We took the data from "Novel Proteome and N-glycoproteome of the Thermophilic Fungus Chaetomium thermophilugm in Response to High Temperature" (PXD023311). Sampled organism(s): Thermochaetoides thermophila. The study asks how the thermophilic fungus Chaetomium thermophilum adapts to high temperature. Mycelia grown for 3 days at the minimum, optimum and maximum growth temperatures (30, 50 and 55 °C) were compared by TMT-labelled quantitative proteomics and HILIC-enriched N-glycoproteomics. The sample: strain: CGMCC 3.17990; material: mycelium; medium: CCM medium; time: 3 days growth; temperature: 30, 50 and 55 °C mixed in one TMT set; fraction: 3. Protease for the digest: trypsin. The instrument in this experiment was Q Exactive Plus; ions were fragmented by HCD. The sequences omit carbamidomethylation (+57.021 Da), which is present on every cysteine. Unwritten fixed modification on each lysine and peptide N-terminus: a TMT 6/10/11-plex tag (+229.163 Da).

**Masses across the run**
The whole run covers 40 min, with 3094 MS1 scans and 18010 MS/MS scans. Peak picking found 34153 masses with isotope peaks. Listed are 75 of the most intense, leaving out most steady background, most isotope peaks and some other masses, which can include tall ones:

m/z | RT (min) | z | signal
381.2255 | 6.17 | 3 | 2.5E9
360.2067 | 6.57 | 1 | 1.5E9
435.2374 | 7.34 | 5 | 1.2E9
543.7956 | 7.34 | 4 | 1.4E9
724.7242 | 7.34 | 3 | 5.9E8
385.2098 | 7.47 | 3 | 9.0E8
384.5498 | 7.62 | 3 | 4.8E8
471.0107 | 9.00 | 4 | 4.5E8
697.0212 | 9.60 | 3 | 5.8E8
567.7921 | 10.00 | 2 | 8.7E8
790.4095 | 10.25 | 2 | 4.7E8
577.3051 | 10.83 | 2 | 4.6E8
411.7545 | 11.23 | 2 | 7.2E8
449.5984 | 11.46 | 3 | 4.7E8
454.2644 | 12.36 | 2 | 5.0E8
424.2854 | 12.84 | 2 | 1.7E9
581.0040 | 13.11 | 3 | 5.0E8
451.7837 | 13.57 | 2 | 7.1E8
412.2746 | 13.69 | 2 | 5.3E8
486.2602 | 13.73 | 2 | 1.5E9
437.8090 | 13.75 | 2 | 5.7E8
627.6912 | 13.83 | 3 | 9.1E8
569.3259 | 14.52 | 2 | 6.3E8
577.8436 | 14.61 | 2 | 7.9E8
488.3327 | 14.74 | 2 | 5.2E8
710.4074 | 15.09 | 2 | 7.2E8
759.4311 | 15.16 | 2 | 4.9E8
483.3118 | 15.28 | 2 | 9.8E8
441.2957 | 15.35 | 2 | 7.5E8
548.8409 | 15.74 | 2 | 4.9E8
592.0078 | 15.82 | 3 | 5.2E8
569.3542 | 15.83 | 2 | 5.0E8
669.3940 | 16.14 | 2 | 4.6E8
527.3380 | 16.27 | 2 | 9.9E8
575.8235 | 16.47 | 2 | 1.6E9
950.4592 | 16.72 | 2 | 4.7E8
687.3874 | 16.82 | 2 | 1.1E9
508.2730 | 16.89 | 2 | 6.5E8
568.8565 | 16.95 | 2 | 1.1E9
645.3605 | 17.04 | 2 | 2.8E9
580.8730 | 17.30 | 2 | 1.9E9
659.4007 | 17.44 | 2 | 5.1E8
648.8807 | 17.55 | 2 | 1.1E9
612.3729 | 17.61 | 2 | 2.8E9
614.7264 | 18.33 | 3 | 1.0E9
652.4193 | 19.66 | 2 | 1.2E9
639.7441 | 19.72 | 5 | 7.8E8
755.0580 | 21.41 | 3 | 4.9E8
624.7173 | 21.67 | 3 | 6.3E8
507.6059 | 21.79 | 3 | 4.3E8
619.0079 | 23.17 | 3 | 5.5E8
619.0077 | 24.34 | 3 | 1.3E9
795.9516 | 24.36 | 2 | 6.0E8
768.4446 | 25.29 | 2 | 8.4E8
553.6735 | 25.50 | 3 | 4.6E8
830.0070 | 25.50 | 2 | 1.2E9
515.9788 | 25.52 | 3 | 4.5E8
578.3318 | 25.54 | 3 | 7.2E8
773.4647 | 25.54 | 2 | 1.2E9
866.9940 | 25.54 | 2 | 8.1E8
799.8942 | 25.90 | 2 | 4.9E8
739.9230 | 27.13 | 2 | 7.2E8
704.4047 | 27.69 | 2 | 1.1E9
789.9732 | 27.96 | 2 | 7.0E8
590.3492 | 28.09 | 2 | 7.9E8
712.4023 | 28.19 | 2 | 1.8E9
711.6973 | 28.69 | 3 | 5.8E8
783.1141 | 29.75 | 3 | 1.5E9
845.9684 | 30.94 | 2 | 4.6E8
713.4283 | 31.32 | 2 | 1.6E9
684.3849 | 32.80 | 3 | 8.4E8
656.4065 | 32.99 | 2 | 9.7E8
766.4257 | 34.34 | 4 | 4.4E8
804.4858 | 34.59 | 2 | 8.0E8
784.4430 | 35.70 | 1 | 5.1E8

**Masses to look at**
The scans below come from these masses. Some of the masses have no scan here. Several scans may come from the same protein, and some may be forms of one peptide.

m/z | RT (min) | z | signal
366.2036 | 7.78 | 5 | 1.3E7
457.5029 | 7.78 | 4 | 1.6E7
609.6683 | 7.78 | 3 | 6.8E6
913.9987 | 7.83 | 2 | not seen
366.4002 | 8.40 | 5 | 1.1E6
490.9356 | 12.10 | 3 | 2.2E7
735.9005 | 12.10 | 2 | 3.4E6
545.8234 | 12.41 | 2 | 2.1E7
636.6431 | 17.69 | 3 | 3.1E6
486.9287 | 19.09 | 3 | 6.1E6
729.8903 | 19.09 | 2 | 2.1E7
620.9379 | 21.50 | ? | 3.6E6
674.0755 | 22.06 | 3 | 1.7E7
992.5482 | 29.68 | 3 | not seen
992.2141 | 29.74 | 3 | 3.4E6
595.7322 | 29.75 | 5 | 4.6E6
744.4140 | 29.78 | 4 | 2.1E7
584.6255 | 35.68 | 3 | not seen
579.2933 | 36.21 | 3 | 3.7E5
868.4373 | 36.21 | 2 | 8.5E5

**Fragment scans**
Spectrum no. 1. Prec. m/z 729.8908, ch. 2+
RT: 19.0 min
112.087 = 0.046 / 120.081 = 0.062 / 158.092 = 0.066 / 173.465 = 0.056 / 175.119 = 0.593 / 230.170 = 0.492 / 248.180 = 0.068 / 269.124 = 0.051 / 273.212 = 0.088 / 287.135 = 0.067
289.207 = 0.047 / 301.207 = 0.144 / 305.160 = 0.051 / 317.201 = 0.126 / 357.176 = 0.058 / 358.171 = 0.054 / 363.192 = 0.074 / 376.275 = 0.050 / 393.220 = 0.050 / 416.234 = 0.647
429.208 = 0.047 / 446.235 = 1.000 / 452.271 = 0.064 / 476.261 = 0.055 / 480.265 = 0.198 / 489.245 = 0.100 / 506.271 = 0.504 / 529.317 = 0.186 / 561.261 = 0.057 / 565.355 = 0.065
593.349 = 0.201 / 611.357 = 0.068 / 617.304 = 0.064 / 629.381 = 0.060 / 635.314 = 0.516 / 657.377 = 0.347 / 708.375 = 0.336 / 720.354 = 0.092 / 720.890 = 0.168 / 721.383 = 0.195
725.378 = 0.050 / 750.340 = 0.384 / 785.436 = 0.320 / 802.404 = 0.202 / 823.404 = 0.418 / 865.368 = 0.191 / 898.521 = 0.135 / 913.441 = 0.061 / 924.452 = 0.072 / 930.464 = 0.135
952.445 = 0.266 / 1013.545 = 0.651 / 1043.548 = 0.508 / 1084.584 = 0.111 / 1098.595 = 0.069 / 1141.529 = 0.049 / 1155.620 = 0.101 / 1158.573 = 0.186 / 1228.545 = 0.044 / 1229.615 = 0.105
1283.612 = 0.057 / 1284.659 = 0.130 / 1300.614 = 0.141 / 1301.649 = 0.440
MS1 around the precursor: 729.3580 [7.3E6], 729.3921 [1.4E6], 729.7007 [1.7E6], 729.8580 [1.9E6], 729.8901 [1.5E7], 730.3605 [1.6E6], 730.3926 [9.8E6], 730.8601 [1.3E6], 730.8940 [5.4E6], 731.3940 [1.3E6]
Candidates, best first:
1. ADLQAGIDAAER, 0.99
Protein: Uncharacterized protein (CTHT_0019780, G0S360, Chaetomium thermophilum)
Interpreted peaks: 175.119 is y1, 446.235 is y4, 561.261 is y5, 802.404 is y8, 930.464 is y9, 1043.548 is y10, 1158.573 is y11, 301.207 is b1, 416.234 is b2, 529.317 is b3, 657.377 is b4, 785.436 is b6, 898.521 is b7, 1013.545 is b8, 1084.584 is b9, 1155.620 is b10, 1284.659 is b11, 158.092 is y1-17, 287.135 is y2-17, 358.171 is y3-17, 429.208 is y4-17, 913.441 is y9-17, 273.212 is a1, 629.381 is a4, 720.890 is precursor-18(2+), 721.383 is precursor-17(2+), 357.176 is DLQ internal, 112.087 is immonium R-17, 230.170 is cleaved tag

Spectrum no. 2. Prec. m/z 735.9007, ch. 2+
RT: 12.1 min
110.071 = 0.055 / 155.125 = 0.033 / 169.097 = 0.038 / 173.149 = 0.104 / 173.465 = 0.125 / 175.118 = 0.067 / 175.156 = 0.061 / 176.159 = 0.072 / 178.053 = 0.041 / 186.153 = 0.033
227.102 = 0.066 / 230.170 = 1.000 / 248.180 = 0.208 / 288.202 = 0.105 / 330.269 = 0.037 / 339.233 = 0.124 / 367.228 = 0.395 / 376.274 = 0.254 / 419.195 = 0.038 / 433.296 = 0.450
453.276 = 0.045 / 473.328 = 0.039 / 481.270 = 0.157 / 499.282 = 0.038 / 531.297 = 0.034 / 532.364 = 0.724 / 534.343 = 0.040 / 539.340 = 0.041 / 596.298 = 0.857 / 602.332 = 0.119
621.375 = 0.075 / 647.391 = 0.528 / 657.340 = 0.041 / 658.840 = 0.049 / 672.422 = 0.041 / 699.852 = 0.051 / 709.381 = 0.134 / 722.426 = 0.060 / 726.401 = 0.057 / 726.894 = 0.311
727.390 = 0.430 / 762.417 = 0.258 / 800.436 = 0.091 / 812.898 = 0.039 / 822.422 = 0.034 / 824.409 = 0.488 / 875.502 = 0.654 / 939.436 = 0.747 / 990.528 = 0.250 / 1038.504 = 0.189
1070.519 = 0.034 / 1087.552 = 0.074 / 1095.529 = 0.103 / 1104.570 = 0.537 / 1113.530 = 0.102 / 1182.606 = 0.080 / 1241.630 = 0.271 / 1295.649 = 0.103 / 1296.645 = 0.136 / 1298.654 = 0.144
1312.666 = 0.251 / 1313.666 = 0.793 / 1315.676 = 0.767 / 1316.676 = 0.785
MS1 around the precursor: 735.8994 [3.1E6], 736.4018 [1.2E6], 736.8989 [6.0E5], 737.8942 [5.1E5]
Candidates, best first:
1. HNDLDDVGK, 0.99
Protein: Alanine--tRNA ligase (ALA1, G0SF58, Chaetomium thermophilum)
Interpreted peaks: 376.274 is y1, 433.296 is y2, 532.364 is y3, 647.391 is y4, 762.417 is y5, 875.502 is y6, 990.528 is y7, 1104.570 is y8, 367.228 is b1, 481.270 is b2, 596.298 is b3, 709.381 is b4, 824.409 is b5, 939.436 is b6, 1038.504 is b7, 1095.529 is b8, 1087.552 is y8-17, 339.233 is a1, 453.276 is a2, 726.894 is precursor-18(2+), 727.390 is precursor-17(2+), 110.071 is immonium H, 230.170 is cleaved tag

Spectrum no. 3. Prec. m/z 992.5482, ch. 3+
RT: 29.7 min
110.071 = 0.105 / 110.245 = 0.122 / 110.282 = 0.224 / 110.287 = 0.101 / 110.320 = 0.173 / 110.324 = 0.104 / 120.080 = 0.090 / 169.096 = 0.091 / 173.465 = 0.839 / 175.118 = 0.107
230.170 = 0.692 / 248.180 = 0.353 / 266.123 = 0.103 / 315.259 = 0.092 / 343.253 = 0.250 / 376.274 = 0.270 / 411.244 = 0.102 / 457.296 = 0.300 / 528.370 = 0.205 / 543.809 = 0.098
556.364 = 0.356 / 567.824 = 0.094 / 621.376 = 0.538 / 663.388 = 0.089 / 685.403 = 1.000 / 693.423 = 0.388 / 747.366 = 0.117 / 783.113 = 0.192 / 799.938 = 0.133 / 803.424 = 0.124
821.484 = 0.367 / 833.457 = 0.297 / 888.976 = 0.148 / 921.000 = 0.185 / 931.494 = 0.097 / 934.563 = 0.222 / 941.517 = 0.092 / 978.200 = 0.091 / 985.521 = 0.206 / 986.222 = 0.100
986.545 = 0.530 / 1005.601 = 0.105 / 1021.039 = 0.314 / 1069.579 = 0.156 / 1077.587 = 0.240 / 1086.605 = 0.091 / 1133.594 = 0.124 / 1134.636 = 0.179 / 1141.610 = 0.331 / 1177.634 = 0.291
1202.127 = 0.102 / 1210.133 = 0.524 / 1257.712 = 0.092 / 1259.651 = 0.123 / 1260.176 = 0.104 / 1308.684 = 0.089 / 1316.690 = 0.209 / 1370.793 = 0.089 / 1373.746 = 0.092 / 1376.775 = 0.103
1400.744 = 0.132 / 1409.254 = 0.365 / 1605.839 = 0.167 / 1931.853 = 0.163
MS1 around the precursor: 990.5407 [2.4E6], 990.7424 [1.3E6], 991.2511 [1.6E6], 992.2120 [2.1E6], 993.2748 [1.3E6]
Candidates, best first:
1. LNVHQIAELENDIGLPRPDSSAK picked at isotope +1, 0.99
Protein: Alanine--tRNA ligase (ALA1, G0SF58, Chaetomium thermophilum)
Interpreted peaks: 376.274 is y1, 621.376 is y4, 833.457 is y6, 1086.605 is y8, 543.809 is y8(2+), 685.403 is y11(2+), 799.938 is y13(2+), 921.000 is y15(2+), 985.521 is y16(2+), 1021.039 is y17(2+), 1077.587 is y18(2+), 1141.610 is y19(2+), 1210.133 is y20(2+), 1316.690 is y22(2+), 343.253 is b1, 457.296 is b2, 556.364 is b3, 693.423 is b4, 821.484 is b5, 411.244 is b5(2+), 934.563 is b6, 1005.601 is b7, 1134.636 is b8, 567.824 is b8(2+), 1376.775 is b10, 1605.839 is b12, 803.424 is b12(2+), 1177.634 is b19(2+), 1069.579 is y8-17, 315.259 is a1, 528.370 is a3, 986.222 is precursor-18(3+), 986.545 is precursor-17(3+), 266.123 is HQ internal, 110.071 is immonium H, 230.170 is cleaved tag

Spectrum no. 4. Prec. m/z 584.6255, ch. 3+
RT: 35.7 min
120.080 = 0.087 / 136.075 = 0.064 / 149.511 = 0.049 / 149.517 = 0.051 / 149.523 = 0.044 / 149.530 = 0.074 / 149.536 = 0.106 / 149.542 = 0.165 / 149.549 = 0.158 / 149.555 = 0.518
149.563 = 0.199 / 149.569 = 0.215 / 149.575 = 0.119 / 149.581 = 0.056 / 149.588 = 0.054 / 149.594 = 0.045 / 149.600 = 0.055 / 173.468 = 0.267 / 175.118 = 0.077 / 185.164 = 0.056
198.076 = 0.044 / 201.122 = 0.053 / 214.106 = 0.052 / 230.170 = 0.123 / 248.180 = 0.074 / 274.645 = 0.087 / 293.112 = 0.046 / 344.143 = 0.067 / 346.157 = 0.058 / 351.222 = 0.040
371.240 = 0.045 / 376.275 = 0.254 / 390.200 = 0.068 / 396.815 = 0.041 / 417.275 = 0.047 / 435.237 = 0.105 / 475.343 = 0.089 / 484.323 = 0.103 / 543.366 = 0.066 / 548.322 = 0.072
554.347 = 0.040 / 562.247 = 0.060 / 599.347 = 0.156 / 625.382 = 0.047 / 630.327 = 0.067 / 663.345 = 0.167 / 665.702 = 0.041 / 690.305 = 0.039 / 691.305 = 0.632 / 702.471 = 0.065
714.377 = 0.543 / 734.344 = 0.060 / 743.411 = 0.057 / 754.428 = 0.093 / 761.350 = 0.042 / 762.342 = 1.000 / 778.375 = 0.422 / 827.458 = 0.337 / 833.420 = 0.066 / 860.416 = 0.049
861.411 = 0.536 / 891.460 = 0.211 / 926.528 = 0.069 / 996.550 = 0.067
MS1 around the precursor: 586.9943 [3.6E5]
Candidates, best first:
1. CWDAVIDDLLM[Oxidation]R, 0.99
Protein: RNA polymerase II subunit A C-terminal domain phosphatase SSU72 (CTHT_0060370, G0SF07, Chaetomium thermophilum)
Interpreted peaks: 175.118 is y1, 435.237 is y3, 548.322 is y4, 663.345 is y5, 778.375 is y6, 891.460 is y7, 390.200 is b1, 691.305 is b3, 762.342 is b4, 861.411 is b5, 371.240 is y3-64, 484.323 is y4-64, 599.347 is y5-64, 714.377 is y6-64, 761.350 is y6-17, 827.458 is y7-64, 926.528 is y8-64, 734.344 is a4, 833.420 is a5, 344.143 is IDD internal, 230.170 is cleaved tag

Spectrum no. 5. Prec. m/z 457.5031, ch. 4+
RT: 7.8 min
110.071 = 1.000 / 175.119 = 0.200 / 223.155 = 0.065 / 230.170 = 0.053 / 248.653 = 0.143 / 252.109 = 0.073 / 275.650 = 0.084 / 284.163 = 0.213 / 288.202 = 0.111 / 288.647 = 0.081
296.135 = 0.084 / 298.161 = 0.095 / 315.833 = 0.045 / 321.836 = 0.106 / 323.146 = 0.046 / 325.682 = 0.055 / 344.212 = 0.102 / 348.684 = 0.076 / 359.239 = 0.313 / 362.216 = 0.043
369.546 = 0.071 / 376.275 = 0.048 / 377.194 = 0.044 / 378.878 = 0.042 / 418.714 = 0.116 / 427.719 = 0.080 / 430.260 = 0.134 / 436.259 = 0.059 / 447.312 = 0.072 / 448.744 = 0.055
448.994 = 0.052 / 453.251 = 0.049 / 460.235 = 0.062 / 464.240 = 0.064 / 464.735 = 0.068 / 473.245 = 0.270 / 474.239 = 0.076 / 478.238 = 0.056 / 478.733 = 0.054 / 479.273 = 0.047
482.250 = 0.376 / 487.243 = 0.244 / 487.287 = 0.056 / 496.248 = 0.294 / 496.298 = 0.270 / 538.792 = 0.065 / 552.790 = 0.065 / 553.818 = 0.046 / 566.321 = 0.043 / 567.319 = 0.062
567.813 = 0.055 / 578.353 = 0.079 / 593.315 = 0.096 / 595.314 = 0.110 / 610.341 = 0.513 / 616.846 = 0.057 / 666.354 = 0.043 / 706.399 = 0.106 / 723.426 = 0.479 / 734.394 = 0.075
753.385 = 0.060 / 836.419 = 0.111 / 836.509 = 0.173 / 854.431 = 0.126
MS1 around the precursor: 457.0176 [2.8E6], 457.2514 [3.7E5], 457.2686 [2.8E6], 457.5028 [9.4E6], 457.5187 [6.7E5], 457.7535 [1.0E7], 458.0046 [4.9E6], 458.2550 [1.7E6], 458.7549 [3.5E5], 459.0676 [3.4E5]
Candidates, best first:
1. NNHTGTHILNHALR, 0.99
Protein: Alanine--tRNA ligase (ALA1, G0SF58, Chaetomium thermophilum)
Interpreted peaks: 175.119 is y1, 288.202 is y2, 359.239 is y3, 496.298 is y4, 248.653 is y4(2+), 610.341 is y5, 723.426 is y6, 362.216 is y6(2+), 836.509 is y7, 487.287 is y8(2+), 566.321 is y10(2+), 616.846 is y11(2+), 344.212 is b1, 595.314 is b3, 298.161 is b3(2+), 348.684 is b4(2+), 753.385 is b5, 377.194 is b5(2+), 854.431 is b6, 427.719 is b6(2+), 496.248 is b7(2+), 552.790 is b8(2+), 666.354 is b10(2+), 479.273 is y4-17, 593.315 is y5-17, 706.399 is y6-17, 836.419 is b6-18, 418.714 is b6-18(2+), 487.243 is b7-18(2+), 430.260 is a2, 567.319 is a3, 453.251 is precursor-17(4+), 252.109 is NH internal, 296.135 is HTG internal, 323.146 is NHA internal, 110.071 is immonium H, 230.170 is cleaved tag

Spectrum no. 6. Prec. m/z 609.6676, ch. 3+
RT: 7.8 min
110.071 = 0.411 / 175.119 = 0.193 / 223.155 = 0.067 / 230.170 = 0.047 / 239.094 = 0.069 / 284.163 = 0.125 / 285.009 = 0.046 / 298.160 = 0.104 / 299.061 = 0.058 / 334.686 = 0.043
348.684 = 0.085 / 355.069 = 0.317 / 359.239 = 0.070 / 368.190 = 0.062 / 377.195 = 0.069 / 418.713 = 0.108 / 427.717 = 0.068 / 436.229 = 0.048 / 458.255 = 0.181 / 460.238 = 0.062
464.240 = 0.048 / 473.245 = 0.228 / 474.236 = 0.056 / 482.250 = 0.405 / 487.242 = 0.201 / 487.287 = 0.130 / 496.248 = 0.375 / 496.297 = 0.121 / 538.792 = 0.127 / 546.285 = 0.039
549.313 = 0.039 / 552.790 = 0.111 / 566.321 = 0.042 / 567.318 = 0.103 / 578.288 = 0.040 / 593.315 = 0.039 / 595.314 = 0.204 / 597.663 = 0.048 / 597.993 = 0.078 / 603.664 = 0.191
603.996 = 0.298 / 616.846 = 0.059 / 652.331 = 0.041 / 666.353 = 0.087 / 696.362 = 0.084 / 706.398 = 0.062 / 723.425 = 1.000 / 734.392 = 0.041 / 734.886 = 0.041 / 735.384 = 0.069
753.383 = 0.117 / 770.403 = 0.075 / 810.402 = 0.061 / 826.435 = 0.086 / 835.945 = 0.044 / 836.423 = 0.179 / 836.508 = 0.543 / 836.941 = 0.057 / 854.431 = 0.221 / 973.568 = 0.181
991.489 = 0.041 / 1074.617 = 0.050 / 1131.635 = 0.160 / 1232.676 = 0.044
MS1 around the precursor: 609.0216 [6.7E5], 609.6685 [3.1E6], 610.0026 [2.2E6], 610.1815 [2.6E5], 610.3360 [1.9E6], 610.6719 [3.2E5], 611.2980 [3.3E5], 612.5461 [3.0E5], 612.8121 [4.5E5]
The same neutral mass as scan 5, at another charge and at about the same time. Recurring here: scan 5's y1, y3, y4, y6, y7, y8(2+), y10(2+) and y11(2+).
Candidates, best first:
1. NNHTGTHILNHALR, 0.99
Protein: Alanine--tRNA ligase (ALA1, G0SF58, Chaetomium thermophilum)
Interpreted peaks: 175.119 is y1, 359.239 is y3, 496.297 is y4, 723.425 is y6, 836.508 is y7, 973.568 is y8, 487.287 is y8(2+), 1074.617 is y9, 1131.635 is y10, 566.321 is y10(2+), 1232.676 is y11, 616.846 is y11(2+), 458.255 is b2, 595.314 is b3, 298.160 is b3(2+), 696.362 is b4, 348.684 is b4(2+), 753.383 is b5, 377.195 is b5(2+), 854.431 is b6, 427.717 is b6(2+), 991.489 is b7, 496.248 is b7(2+), 552.790 is b8(2+), 666.353 is b10(2+), 734.886 is b11(2+), 770.403 is b12(2+), 593.315 is y5-17, 706.398 is y6-17, 578.288 is b3-17, 368.190 is b5-18(2+), 836.423 is b6-18, 418.713 is b6-18(2+), 487.242 is b7-18(2+), 567.318 is a3, 826.435 is a6, 603.664 is precursor-18(3+), 603.996 is precursor-17(3+), 436.229 is LNHA internal, 110.071 is immonium H, 230.170 is cleaved tag, 735.384 is b11(2+) isotope

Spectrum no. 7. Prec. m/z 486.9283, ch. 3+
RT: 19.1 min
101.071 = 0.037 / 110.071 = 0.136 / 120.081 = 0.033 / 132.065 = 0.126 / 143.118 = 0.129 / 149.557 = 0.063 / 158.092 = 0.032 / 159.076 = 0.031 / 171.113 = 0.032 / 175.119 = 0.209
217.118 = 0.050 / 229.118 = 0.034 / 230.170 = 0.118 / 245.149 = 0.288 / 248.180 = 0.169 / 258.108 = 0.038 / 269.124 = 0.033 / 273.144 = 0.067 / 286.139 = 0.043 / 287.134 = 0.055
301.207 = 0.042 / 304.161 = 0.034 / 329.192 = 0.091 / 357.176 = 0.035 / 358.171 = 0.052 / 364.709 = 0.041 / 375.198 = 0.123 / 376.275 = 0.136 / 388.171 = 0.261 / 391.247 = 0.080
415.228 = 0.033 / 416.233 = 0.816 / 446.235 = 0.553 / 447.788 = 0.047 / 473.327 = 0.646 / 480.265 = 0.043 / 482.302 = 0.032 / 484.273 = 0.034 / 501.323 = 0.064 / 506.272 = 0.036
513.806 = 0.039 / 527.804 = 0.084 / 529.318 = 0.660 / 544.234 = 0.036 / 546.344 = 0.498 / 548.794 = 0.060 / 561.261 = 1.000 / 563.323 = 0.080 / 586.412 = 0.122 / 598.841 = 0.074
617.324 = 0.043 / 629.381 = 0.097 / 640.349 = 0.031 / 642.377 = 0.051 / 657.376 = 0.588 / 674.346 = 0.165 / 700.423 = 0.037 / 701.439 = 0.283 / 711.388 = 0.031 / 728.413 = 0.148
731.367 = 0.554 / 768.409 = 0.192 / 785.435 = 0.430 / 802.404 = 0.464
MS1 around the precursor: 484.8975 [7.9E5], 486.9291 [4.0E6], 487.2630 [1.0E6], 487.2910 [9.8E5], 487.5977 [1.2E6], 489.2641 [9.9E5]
The same neutral mass as scan 1, in a different charge state and at about the same time. Recurring here: that scan's b2, b3, b4, b6, y1, y4, y5 and y8.
Candidates, best first:
1. ADLQAGIDAAER, 0.99
Protein: Uncharacterized protein (CTHT_0019780, G0S360, Chaetomium thermophilum)
Interpreted peaks: 175.119 is y1, 304.161 is y2, 375.198 is y3, 446.235 is y4, 561.261 is y5, 674.346 is y6, 731.367 is y7, 802.404 is y8, 301.207 is b1, 416.233 is b2, 529.318 is b3, 657.376 is b4, 728.413 is b5, 785.435 is b6, 158.092 is y1-17, 287.134 is y2-17, 358.171 is y3-17, 544.234 is y5-17, 640.349 is b4-17, 711.388 is b5-17, 768.409 is b6-17, 501.323 is a3, 629.381 is a4, 700.423 is a5, 143.118 is GI-28 internal, 171.113 is GI internal, 229.118 is DL internal, 258.108 is DAA internal, 286.139 is GID internal, 357.176 is DLQ internal, 101.071 is immonium Q, 230.170 is cleaved tag

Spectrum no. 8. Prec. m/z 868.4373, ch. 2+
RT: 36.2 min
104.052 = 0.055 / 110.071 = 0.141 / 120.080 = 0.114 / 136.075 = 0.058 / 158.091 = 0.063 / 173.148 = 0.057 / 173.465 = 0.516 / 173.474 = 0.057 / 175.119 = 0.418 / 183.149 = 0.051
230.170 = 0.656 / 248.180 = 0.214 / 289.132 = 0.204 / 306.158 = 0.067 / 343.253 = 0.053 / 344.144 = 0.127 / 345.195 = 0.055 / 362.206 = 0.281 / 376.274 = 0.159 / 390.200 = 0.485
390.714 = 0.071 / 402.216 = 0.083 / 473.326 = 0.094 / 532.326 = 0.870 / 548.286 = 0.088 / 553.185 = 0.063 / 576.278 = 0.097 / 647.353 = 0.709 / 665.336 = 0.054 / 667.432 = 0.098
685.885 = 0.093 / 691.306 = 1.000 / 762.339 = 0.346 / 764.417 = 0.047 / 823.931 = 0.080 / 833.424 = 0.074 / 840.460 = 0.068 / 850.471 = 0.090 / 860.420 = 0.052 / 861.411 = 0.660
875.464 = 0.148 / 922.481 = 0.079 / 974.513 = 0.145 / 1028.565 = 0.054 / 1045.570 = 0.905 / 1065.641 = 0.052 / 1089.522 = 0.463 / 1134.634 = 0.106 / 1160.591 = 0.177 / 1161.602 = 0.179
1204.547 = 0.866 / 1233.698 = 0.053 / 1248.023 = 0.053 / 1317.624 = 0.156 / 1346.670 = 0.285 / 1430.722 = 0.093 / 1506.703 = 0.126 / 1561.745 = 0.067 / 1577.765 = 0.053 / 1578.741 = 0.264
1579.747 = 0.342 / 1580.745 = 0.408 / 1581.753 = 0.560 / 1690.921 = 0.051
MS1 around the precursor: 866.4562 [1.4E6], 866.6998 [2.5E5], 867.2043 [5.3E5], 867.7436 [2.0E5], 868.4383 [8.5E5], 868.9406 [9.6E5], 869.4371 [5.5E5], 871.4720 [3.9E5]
Compared with scan 4, the neutral mass is about 15.99 Da lighter. Recurring here: scan 4's b1, b3, b4, b5 and y1. Moved by the same mass: scan 4's y4 to 532.326, y5 to 647.353, y7 to 875.464.
Candidates, best first:
1. CWDAVIDDLLMR, 0.99
Protein: RNA polymerase II subunit A C-terminal domain phosphatase SSU72 (CTHT_0060370, G0SF07, Chaetomium thermophilum)
Interpreted peaks: 175.119 is y1, 306.158 is y2, 532.326 is y4, 647.353 is y5, 875.464 is y7, 1045.570 is y9, 1160.591 is y10, 1346.670 is y11, 390.200 is b1, 576.278 is b2, 691.306 is b3, 762.339 is b4, 861.411 is b5, 1089.522 is b7, 1204.547 is b8, 1317.624 is b9, 1430.722 is b10, 1561.745 is b11, 158.091 is y1-17, 289.132 is y2-17, 402.216 is y3-17, 362.206 is a1, 548.286 is a2, 344.144 is IDD internal, 104.052 is immonium M, 230.170 is cleaved tag, 1161.602 is y10 isotope

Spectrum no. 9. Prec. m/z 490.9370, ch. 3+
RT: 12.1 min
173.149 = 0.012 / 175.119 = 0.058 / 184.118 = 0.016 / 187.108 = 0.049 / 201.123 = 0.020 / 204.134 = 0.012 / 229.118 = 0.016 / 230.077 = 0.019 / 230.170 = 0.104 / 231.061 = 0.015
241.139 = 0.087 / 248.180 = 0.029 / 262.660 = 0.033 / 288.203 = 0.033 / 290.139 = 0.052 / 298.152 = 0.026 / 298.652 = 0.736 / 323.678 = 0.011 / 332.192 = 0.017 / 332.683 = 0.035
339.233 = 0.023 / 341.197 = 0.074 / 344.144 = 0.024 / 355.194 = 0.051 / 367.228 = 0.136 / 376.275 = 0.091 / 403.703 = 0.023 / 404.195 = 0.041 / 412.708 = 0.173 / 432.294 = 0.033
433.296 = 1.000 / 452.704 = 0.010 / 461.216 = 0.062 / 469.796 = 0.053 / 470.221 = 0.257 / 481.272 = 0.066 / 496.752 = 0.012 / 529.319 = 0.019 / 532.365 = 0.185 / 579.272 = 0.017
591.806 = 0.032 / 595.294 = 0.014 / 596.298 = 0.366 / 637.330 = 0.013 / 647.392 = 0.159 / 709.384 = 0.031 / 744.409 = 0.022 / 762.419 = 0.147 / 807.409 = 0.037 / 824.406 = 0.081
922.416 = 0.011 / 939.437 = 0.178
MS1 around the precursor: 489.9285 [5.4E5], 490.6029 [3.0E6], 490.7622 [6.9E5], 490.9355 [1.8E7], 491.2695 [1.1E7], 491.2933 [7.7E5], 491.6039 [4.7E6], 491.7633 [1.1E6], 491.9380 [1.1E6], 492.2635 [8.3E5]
The same neutral mass as scan 2, in a different charge state and at about the same time. Shared peaks include that scan's b4, b5, b6, y1, y2, y3, y4 and y5.
Candidates, best first:
1. HNDLDDVGK, 0.99
Protein: Alanine--tRNA ligase (ALA1, G0SF58, Chaetomium thermophilum)
Interpreted peaks: 376.275 is y1, 433.296 is y2, 532.365 is y3, 647.392 is y4, 762.419 is y5, 367.228 is b1, 184.118 is b1(2+), 481.272 is b2, 241.139 is b2(2+), 596.298 is b3, 298.652 is b3(2+), 709.384 is b4, 355.194 is b4(2+), 824.406 is b5, 412.708 is b5(2+), 939.437 is b6, 470.221 is b6(2+), 744.409 is y5-18, 579.272 is b3-17, 290.139 is b3-17(2+), 403.703 is b5-18(2+), 404.195 is b5-17(2+), 922.416 is b6-17, 461.216 is b6-18(2+), 339.233 is a1, 201.123 is DL-28 internal, 229.118 is DL internal, 230.077 is ND internal, 231.061 is DD internal, 344.144 is DLD internal, 230.170 is cleaved tag

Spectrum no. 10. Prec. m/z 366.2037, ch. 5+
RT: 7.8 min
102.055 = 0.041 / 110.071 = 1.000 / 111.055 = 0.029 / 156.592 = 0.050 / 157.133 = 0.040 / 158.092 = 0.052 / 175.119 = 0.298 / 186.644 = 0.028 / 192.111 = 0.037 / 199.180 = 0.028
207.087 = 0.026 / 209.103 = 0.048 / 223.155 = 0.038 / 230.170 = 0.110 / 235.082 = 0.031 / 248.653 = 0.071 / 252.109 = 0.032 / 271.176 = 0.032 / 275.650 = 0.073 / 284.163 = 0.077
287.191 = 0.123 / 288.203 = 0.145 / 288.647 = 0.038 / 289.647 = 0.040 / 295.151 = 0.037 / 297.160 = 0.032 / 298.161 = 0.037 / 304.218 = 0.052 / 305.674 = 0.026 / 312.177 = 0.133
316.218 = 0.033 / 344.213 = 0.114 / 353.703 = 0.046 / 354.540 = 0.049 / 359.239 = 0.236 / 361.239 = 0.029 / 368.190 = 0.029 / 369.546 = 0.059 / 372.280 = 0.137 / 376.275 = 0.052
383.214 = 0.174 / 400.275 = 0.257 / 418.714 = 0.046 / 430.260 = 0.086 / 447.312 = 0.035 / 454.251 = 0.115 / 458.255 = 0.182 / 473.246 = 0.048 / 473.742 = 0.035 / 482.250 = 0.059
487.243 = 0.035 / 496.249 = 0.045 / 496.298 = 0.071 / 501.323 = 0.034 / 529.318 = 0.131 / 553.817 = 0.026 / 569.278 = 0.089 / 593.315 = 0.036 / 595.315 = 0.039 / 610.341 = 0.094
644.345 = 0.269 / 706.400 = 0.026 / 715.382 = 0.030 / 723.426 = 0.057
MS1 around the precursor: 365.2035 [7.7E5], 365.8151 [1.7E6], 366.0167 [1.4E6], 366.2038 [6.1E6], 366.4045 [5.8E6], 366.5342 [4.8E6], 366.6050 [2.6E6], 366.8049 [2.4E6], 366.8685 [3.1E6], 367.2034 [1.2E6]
Same neutral mass as scan 6, at another charge and at about the same time. The peaks in common include that scan's b2, b3, b3(2+), b7(2+), y1, y3, y4 and y6.
Candidates, best first:
1. NNHTGTHILNHALR, 0.99
Protein: Alanine--tRNA ligase (ALA1, G0SF58, Chaetomium thermophilum)
Interpreted peaks: 175.119 is y1, 288.203 is y2, 359.239 is y3, 496.298 is y4, 248.653 is y4(2+), 610.341 is y5, 305.674 is y5(2+), 723.426 is y6, 344.213 is b1, 458.255 is b2, 595.315 is b3, 298.161 is b3(2+), 496.249 is b7(2+), 158.092 is y1-17, 271.176 is y2-17, 593.315 is y5-17, 297.160 is y5-17(2+), 706.400 is y6-17, 353.703 is y6-17(2+), 289.647 is b3-17(2+), 368.190 is b5-18(2+), 418.714 is b6-18(2+), 487.243 is b7-18(2+), 316.218 is a1, 430.260 is a2, 209.103 is HA internal, 252.109 is NH internal, 110.071 is immonium H, 230.170 is cleaved tag

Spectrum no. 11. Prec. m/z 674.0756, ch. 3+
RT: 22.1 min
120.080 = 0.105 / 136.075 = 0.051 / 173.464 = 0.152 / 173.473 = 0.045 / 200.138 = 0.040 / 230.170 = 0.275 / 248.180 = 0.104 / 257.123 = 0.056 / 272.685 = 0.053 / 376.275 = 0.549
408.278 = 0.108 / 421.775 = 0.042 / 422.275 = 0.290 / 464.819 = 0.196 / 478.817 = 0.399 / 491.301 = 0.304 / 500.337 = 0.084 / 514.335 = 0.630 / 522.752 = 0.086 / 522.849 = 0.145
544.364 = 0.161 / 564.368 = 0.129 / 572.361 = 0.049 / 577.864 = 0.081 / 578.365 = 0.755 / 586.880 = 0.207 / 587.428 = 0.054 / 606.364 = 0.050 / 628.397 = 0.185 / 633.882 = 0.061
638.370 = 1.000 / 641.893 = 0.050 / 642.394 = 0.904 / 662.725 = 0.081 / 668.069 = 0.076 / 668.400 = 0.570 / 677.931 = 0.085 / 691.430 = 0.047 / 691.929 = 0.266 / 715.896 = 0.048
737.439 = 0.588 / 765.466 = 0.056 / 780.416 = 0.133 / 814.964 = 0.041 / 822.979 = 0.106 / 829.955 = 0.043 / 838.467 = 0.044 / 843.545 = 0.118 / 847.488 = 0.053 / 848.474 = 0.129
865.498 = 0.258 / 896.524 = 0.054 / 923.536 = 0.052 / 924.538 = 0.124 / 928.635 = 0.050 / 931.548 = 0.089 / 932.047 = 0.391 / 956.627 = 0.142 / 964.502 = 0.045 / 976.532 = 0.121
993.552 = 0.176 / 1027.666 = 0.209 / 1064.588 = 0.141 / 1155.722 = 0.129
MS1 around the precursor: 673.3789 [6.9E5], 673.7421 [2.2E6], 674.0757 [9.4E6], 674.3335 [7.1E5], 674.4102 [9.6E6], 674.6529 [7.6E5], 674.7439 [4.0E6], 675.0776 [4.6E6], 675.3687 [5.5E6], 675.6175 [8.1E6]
Candidates, best first:
1. KAGQLAQQVFDK, 0.99
Protein: Uncharacterized protein (CTHT_0019780, G0S360, Chaetomium thermophilum)
Interpreted peaks: 376.275 is y1, 491.301 is y2, 638.370 is y3, 737.439 is y4, 865.498 is y5, 993.552 is y6, 1064.588 is y7, 587.428 is b1, 843.545 is b4, 422.275 is b4(2+), 956.627 is b5, 478.817 is b5(2+), 1027.666 is b6, 514.335 is b6(2+), 1155.722 is b7, 578.365 is b7(2+), 642.394 is b8(2+), 691.929 is b9(2+), 765.466 is b10(2+), 822.979 is b11(2+), 847.488 is y5-18, 848.474 is y5-17, 976.532 is y6-17, 633.882 is b8-17(2+), 928.635 is a5, 668.069 is precursor-18(3+), 668.400 is precursor-17(3+), 257.123 is QQ internal, 120.080 is immonium F, 230.170 is cleaved tag

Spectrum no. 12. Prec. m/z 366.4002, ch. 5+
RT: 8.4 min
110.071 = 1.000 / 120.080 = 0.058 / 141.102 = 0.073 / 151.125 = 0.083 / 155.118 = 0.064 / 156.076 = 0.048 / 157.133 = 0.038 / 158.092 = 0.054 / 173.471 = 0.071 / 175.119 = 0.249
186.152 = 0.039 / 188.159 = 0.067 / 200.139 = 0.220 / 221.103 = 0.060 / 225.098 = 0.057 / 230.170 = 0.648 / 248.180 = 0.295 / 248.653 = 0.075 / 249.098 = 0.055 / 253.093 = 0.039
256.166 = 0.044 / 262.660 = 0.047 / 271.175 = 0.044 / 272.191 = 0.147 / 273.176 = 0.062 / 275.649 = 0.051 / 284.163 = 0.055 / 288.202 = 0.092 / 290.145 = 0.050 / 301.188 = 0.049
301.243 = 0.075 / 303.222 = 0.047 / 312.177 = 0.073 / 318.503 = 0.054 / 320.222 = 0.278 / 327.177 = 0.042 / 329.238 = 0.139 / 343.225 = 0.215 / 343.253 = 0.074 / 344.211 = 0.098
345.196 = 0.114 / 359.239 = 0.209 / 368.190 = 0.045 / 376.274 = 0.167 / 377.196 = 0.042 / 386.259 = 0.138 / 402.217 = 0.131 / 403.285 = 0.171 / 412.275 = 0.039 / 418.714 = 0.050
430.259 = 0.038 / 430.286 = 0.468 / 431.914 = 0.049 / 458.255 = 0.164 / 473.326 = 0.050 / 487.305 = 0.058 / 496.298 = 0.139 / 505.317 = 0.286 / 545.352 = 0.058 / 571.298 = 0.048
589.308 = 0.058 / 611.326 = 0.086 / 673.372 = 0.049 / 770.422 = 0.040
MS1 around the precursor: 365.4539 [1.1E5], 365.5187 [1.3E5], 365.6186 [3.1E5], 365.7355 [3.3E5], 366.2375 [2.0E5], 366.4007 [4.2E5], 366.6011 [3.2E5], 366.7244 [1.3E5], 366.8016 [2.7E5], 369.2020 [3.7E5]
Compared with scan 5, this peptide measures about 0.98 Da heavier. The peaks in common include that scan's b1, b5(2+), y1, y2, y3, y4 and y4(2+). Moved by the same mass: that scan's y5 to 611.326.
Candidates, best first:
1. NNHTGTHILN[Deamidated]HALR, 0.90
Protein: Alanine--tRNA ligase (ALA1, G0SF58, Chaetomium thermophilum)
Interpreted peaks: 175.119 is y1, 288.202 is y2, 359.239 is y3, 496.298 is y4, 248.653 is y4(2+), 611.326 is y5, 344.211 is b1, 458.255 is b2, 377.196 is b5(2+), 158.092 is y1-17, 271.175 is y2-17, 368.190 is b5-18(2+), 418.714 is b6-18(2+), 430.259 is a2, 110.071 is immonium H, 230.170 is cleaved tag

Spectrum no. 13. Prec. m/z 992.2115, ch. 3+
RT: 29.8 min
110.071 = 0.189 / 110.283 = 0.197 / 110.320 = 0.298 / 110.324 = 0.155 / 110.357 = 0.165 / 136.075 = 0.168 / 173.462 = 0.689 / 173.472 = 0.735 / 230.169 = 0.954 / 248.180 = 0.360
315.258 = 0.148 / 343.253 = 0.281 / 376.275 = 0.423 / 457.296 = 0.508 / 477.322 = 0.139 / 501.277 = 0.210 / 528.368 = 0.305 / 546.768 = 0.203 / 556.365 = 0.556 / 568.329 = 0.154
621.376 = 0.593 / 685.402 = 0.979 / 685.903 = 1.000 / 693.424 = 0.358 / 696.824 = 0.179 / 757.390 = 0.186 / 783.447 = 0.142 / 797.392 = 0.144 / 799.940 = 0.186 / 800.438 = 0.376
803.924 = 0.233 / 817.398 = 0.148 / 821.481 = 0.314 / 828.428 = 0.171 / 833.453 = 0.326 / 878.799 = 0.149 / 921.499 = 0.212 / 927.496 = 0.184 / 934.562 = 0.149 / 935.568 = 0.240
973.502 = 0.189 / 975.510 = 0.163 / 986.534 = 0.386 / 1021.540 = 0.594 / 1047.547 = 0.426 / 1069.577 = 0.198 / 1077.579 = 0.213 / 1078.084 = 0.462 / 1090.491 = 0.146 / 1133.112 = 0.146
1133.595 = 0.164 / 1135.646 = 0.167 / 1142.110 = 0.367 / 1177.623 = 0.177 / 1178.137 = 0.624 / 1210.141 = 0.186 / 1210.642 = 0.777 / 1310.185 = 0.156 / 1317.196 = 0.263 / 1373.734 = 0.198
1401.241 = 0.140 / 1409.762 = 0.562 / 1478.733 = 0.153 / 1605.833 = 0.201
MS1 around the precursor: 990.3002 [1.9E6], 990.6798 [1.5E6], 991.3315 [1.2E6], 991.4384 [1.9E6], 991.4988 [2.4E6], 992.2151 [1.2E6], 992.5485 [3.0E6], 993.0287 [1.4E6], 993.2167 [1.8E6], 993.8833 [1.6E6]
Candidates, best first:
1. LNVHQIAELENDIGLPRPDSSAK, 0.99
Protein: Alanine--tRNA ligase (ALA1, G0SF58, Chaetomium thermophilum)
Interpreted peaks: 376.275 is y1, 621.376 is y4, 833.453 is y6, 685.402 is y11(2+), 799.940 is y13(2+), 1077.579 is y18(2+), 1210.141 is y20(2+), 343.253 is b1, 457.296 is b2, 556.365 is b3, 693.424 is b4, 821.481 is b5, 934.562 is b6, 1605.833 is b12, 1177.623 is b19(2+), 1069.577 is y8-17, 315.258 is a1, 528.368 is a3, 986.534 is precursor-17(3+), 110.071 is immonium H, 230.169 is cleaved tag, 685.903 is y11(2+) isotope, 1078.084 is y18(2+) isotope

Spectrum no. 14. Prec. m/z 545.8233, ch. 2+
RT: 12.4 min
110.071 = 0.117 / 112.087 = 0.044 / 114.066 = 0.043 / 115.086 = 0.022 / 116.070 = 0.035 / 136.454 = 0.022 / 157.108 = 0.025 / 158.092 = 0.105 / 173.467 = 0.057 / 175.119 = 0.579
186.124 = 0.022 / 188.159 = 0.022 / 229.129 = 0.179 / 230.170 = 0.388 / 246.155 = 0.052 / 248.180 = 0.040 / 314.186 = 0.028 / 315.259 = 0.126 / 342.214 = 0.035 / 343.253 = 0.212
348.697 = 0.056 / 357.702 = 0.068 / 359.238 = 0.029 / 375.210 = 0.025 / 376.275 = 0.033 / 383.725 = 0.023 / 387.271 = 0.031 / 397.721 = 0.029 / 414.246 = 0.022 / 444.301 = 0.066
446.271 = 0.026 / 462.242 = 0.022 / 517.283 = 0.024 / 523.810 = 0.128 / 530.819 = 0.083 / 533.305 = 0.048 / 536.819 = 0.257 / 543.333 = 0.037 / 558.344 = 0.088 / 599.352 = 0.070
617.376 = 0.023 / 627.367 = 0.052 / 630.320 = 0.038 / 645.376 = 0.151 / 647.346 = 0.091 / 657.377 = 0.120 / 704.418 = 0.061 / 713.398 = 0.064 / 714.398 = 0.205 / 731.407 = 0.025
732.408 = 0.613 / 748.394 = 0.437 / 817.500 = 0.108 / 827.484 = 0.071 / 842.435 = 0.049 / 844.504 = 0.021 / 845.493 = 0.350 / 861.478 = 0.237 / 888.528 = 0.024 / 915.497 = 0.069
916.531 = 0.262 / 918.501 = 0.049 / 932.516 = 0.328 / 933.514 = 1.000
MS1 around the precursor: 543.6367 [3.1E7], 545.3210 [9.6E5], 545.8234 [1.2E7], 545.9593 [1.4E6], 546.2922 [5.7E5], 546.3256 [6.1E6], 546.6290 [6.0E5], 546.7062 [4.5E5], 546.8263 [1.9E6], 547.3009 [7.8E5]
Candidates, best first:
1. LTNSSIAR, 0.99
Protein: Uncharacterized protein (CTHT_0019780, G0S360, Chaetomium thermophilum)
Interpreted peaks: 175.119 is y1, 246.155 is y2, 359.238 is y3, 446.271 is y4, 533.305 is y5, 647.346 is y6, 748.394 is y7, 343.253 is b1, 444.301 is b2, 558.344 is b3, 645.376 is b4, 732.408 is b5, 845.493 is b6, 916.531 is b7, 157.108 is y1-18, 158.092 is y1-17, 229.129 is y2-17, 342.214 is y3-17, 630.320 is y6-17, 627.367 is b4-18, 714.398 is b5-18, 827.484 is b6-18, 315.259 is a1, 617.376 is a4, 817.500 is a6, 888.528 is a7, 536.819 is precursor-18(2+), 112.087 is immonium R-17, 230.170 is cleaved tag

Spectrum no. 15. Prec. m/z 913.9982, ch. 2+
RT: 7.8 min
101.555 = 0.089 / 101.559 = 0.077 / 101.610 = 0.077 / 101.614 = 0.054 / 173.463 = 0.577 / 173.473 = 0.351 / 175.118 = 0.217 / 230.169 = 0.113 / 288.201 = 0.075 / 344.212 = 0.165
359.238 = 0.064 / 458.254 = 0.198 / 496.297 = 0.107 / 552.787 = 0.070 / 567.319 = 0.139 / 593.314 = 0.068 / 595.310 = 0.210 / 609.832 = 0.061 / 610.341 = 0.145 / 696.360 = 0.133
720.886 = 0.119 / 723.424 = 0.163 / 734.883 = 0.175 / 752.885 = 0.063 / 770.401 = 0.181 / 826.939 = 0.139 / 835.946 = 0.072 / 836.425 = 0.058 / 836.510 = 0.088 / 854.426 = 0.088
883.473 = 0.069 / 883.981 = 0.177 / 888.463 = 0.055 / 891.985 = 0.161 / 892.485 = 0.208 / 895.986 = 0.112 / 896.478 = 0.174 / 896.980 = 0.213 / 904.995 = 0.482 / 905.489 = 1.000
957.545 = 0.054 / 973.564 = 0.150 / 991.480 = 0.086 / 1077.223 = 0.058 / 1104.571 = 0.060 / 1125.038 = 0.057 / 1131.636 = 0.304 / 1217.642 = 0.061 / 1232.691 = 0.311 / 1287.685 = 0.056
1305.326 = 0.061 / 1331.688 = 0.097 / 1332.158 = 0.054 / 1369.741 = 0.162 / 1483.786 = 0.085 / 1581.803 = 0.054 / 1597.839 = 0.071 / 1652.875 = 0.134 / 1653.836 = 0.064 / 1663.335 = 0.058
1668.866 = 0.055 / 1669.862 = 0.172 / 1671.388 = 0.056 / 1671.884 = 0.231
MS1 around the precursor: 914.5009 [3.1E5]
The same neutral mass as scan 10, in a different charge state and at about the same time. The peaks in common include scan 10's b2, b3, y1, y2, y3, y4, y5 and y6.
Candidates, best first:
1. NNHTGTHILNHALR, 0.99
Protein: Alanine--tRNA ligase (ALA1, G0SF58, Chaetomium thermophilum)
Interpreted peaks: 175.118 is y1, 288.201 is y2, 359.238 is y3, 496.297 is y4, 610.341 is y5, 723.424 is y6, 836.510 is y7, 973.564 is y8, 1131.636 is y10, 1232.691 is y11, 1369.741 is y12, 1483.786 is y13, 344.212 is b1, 458.254 is b2, 595.310 is b3, 696.360 is b4, 854.426 is b6, 991.480 is b7, 1104.571 is b8, 552.787 is b8(2+), 1217.642 is b9, 1331.688 is b10, 734.883 is b11(2+), 770.401 is b12(2+), 1652.875 is b13, 826.939 is b13(2+), 593.314 is y5-17, 836.425 is b6-18, 567.319 is a3, 904.995 is precursor-18(2+), 905.489 is precursor-17(2+), 230.169 is cleaved tag

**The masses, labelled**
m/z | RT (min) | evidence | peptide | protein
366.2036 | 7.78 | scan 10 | NNHTGTHILNHALR | ALA1
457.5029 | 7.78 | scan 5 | NNHTGTHILNHALR | ALA1
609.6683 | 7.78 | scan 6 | NNHTGTHILNHALR | ALA1
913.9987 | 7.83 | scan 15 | NNHTGTHILNHALR | ALA1
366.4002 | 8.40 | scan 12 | NNHTGTHILN[Deamidated]HALR | ALA1
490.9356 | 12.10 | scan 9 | HNDLDDVGK | ALA1
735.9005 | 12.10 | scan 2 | HNDLDDVGK | ALA1
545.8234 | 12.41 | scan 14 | LTNSSIAR | Uncharacterized protein (G0S360)
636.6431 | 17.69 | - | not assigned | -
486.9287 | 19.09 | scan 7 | ADLQAGIDAAER | Uncharacterized protein (G0S360)
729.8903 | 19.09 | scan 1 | ADLQAGIDAAER | Uncharacterized protein (G0S360)
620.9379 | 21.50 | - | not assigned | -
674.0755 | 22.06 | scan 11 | KAGQLAQQVFDK | Uncharacterized protein (G0S360)
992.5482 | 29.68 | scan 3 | LNVHQIAELENDIGLPRPDSSAK picked at isotope +1 | ALA1
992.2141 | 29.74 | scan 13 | LNVHQIAELENDIGLPRPDSSAK | ALA1
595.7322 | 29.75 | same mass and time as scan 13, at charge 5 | LNVHQIAELENDIGLPRPDSSAK | ALA1
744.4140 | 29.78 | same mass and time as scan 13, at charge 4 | LNVHQIAELENDIGLPRPDSSAK | ALA1
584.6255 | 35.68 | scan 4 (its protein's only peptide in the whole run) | CWDAVIDDLLM[Oxidation]R | RNA polymerase II subunit A C-terminal domain phosphatase SSU72 (G0SF07) (rests on one peptide)
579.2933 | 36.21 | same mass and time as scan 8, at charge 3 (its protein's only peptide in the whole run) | CWDAVIDDLLMR | RNA polymerase II subunit A C-terminal domain phosphatase SSU72 (G0SF07) (rests on one peptide)
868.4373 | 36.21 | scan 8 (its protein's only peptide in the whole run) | CWDAVIDDLLMR | RNA polymerase II subunit A C-terminal domain phosphatase SSU72 (G0SF07) (rests on one peptide)

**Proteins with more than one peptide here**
- Scans 1, 7, 11 and 14: 3 peptides of Uncharacterized protein (CTHT_0019780, G0S360, Chaetomium thermophilum). These scans cover residues 309-320, 367-378 and 943-950 of its 1003 residues.
- Scans 2, 3, 5, 6, 9, 10, 12, 13 and 15: 3 peptides of Alanine--tRNA ligase (ALA1, G0SF58, Chaetomium thermophilum). These scans cover residues 229-237, 615-637 and 743-756 of its 1105 residues.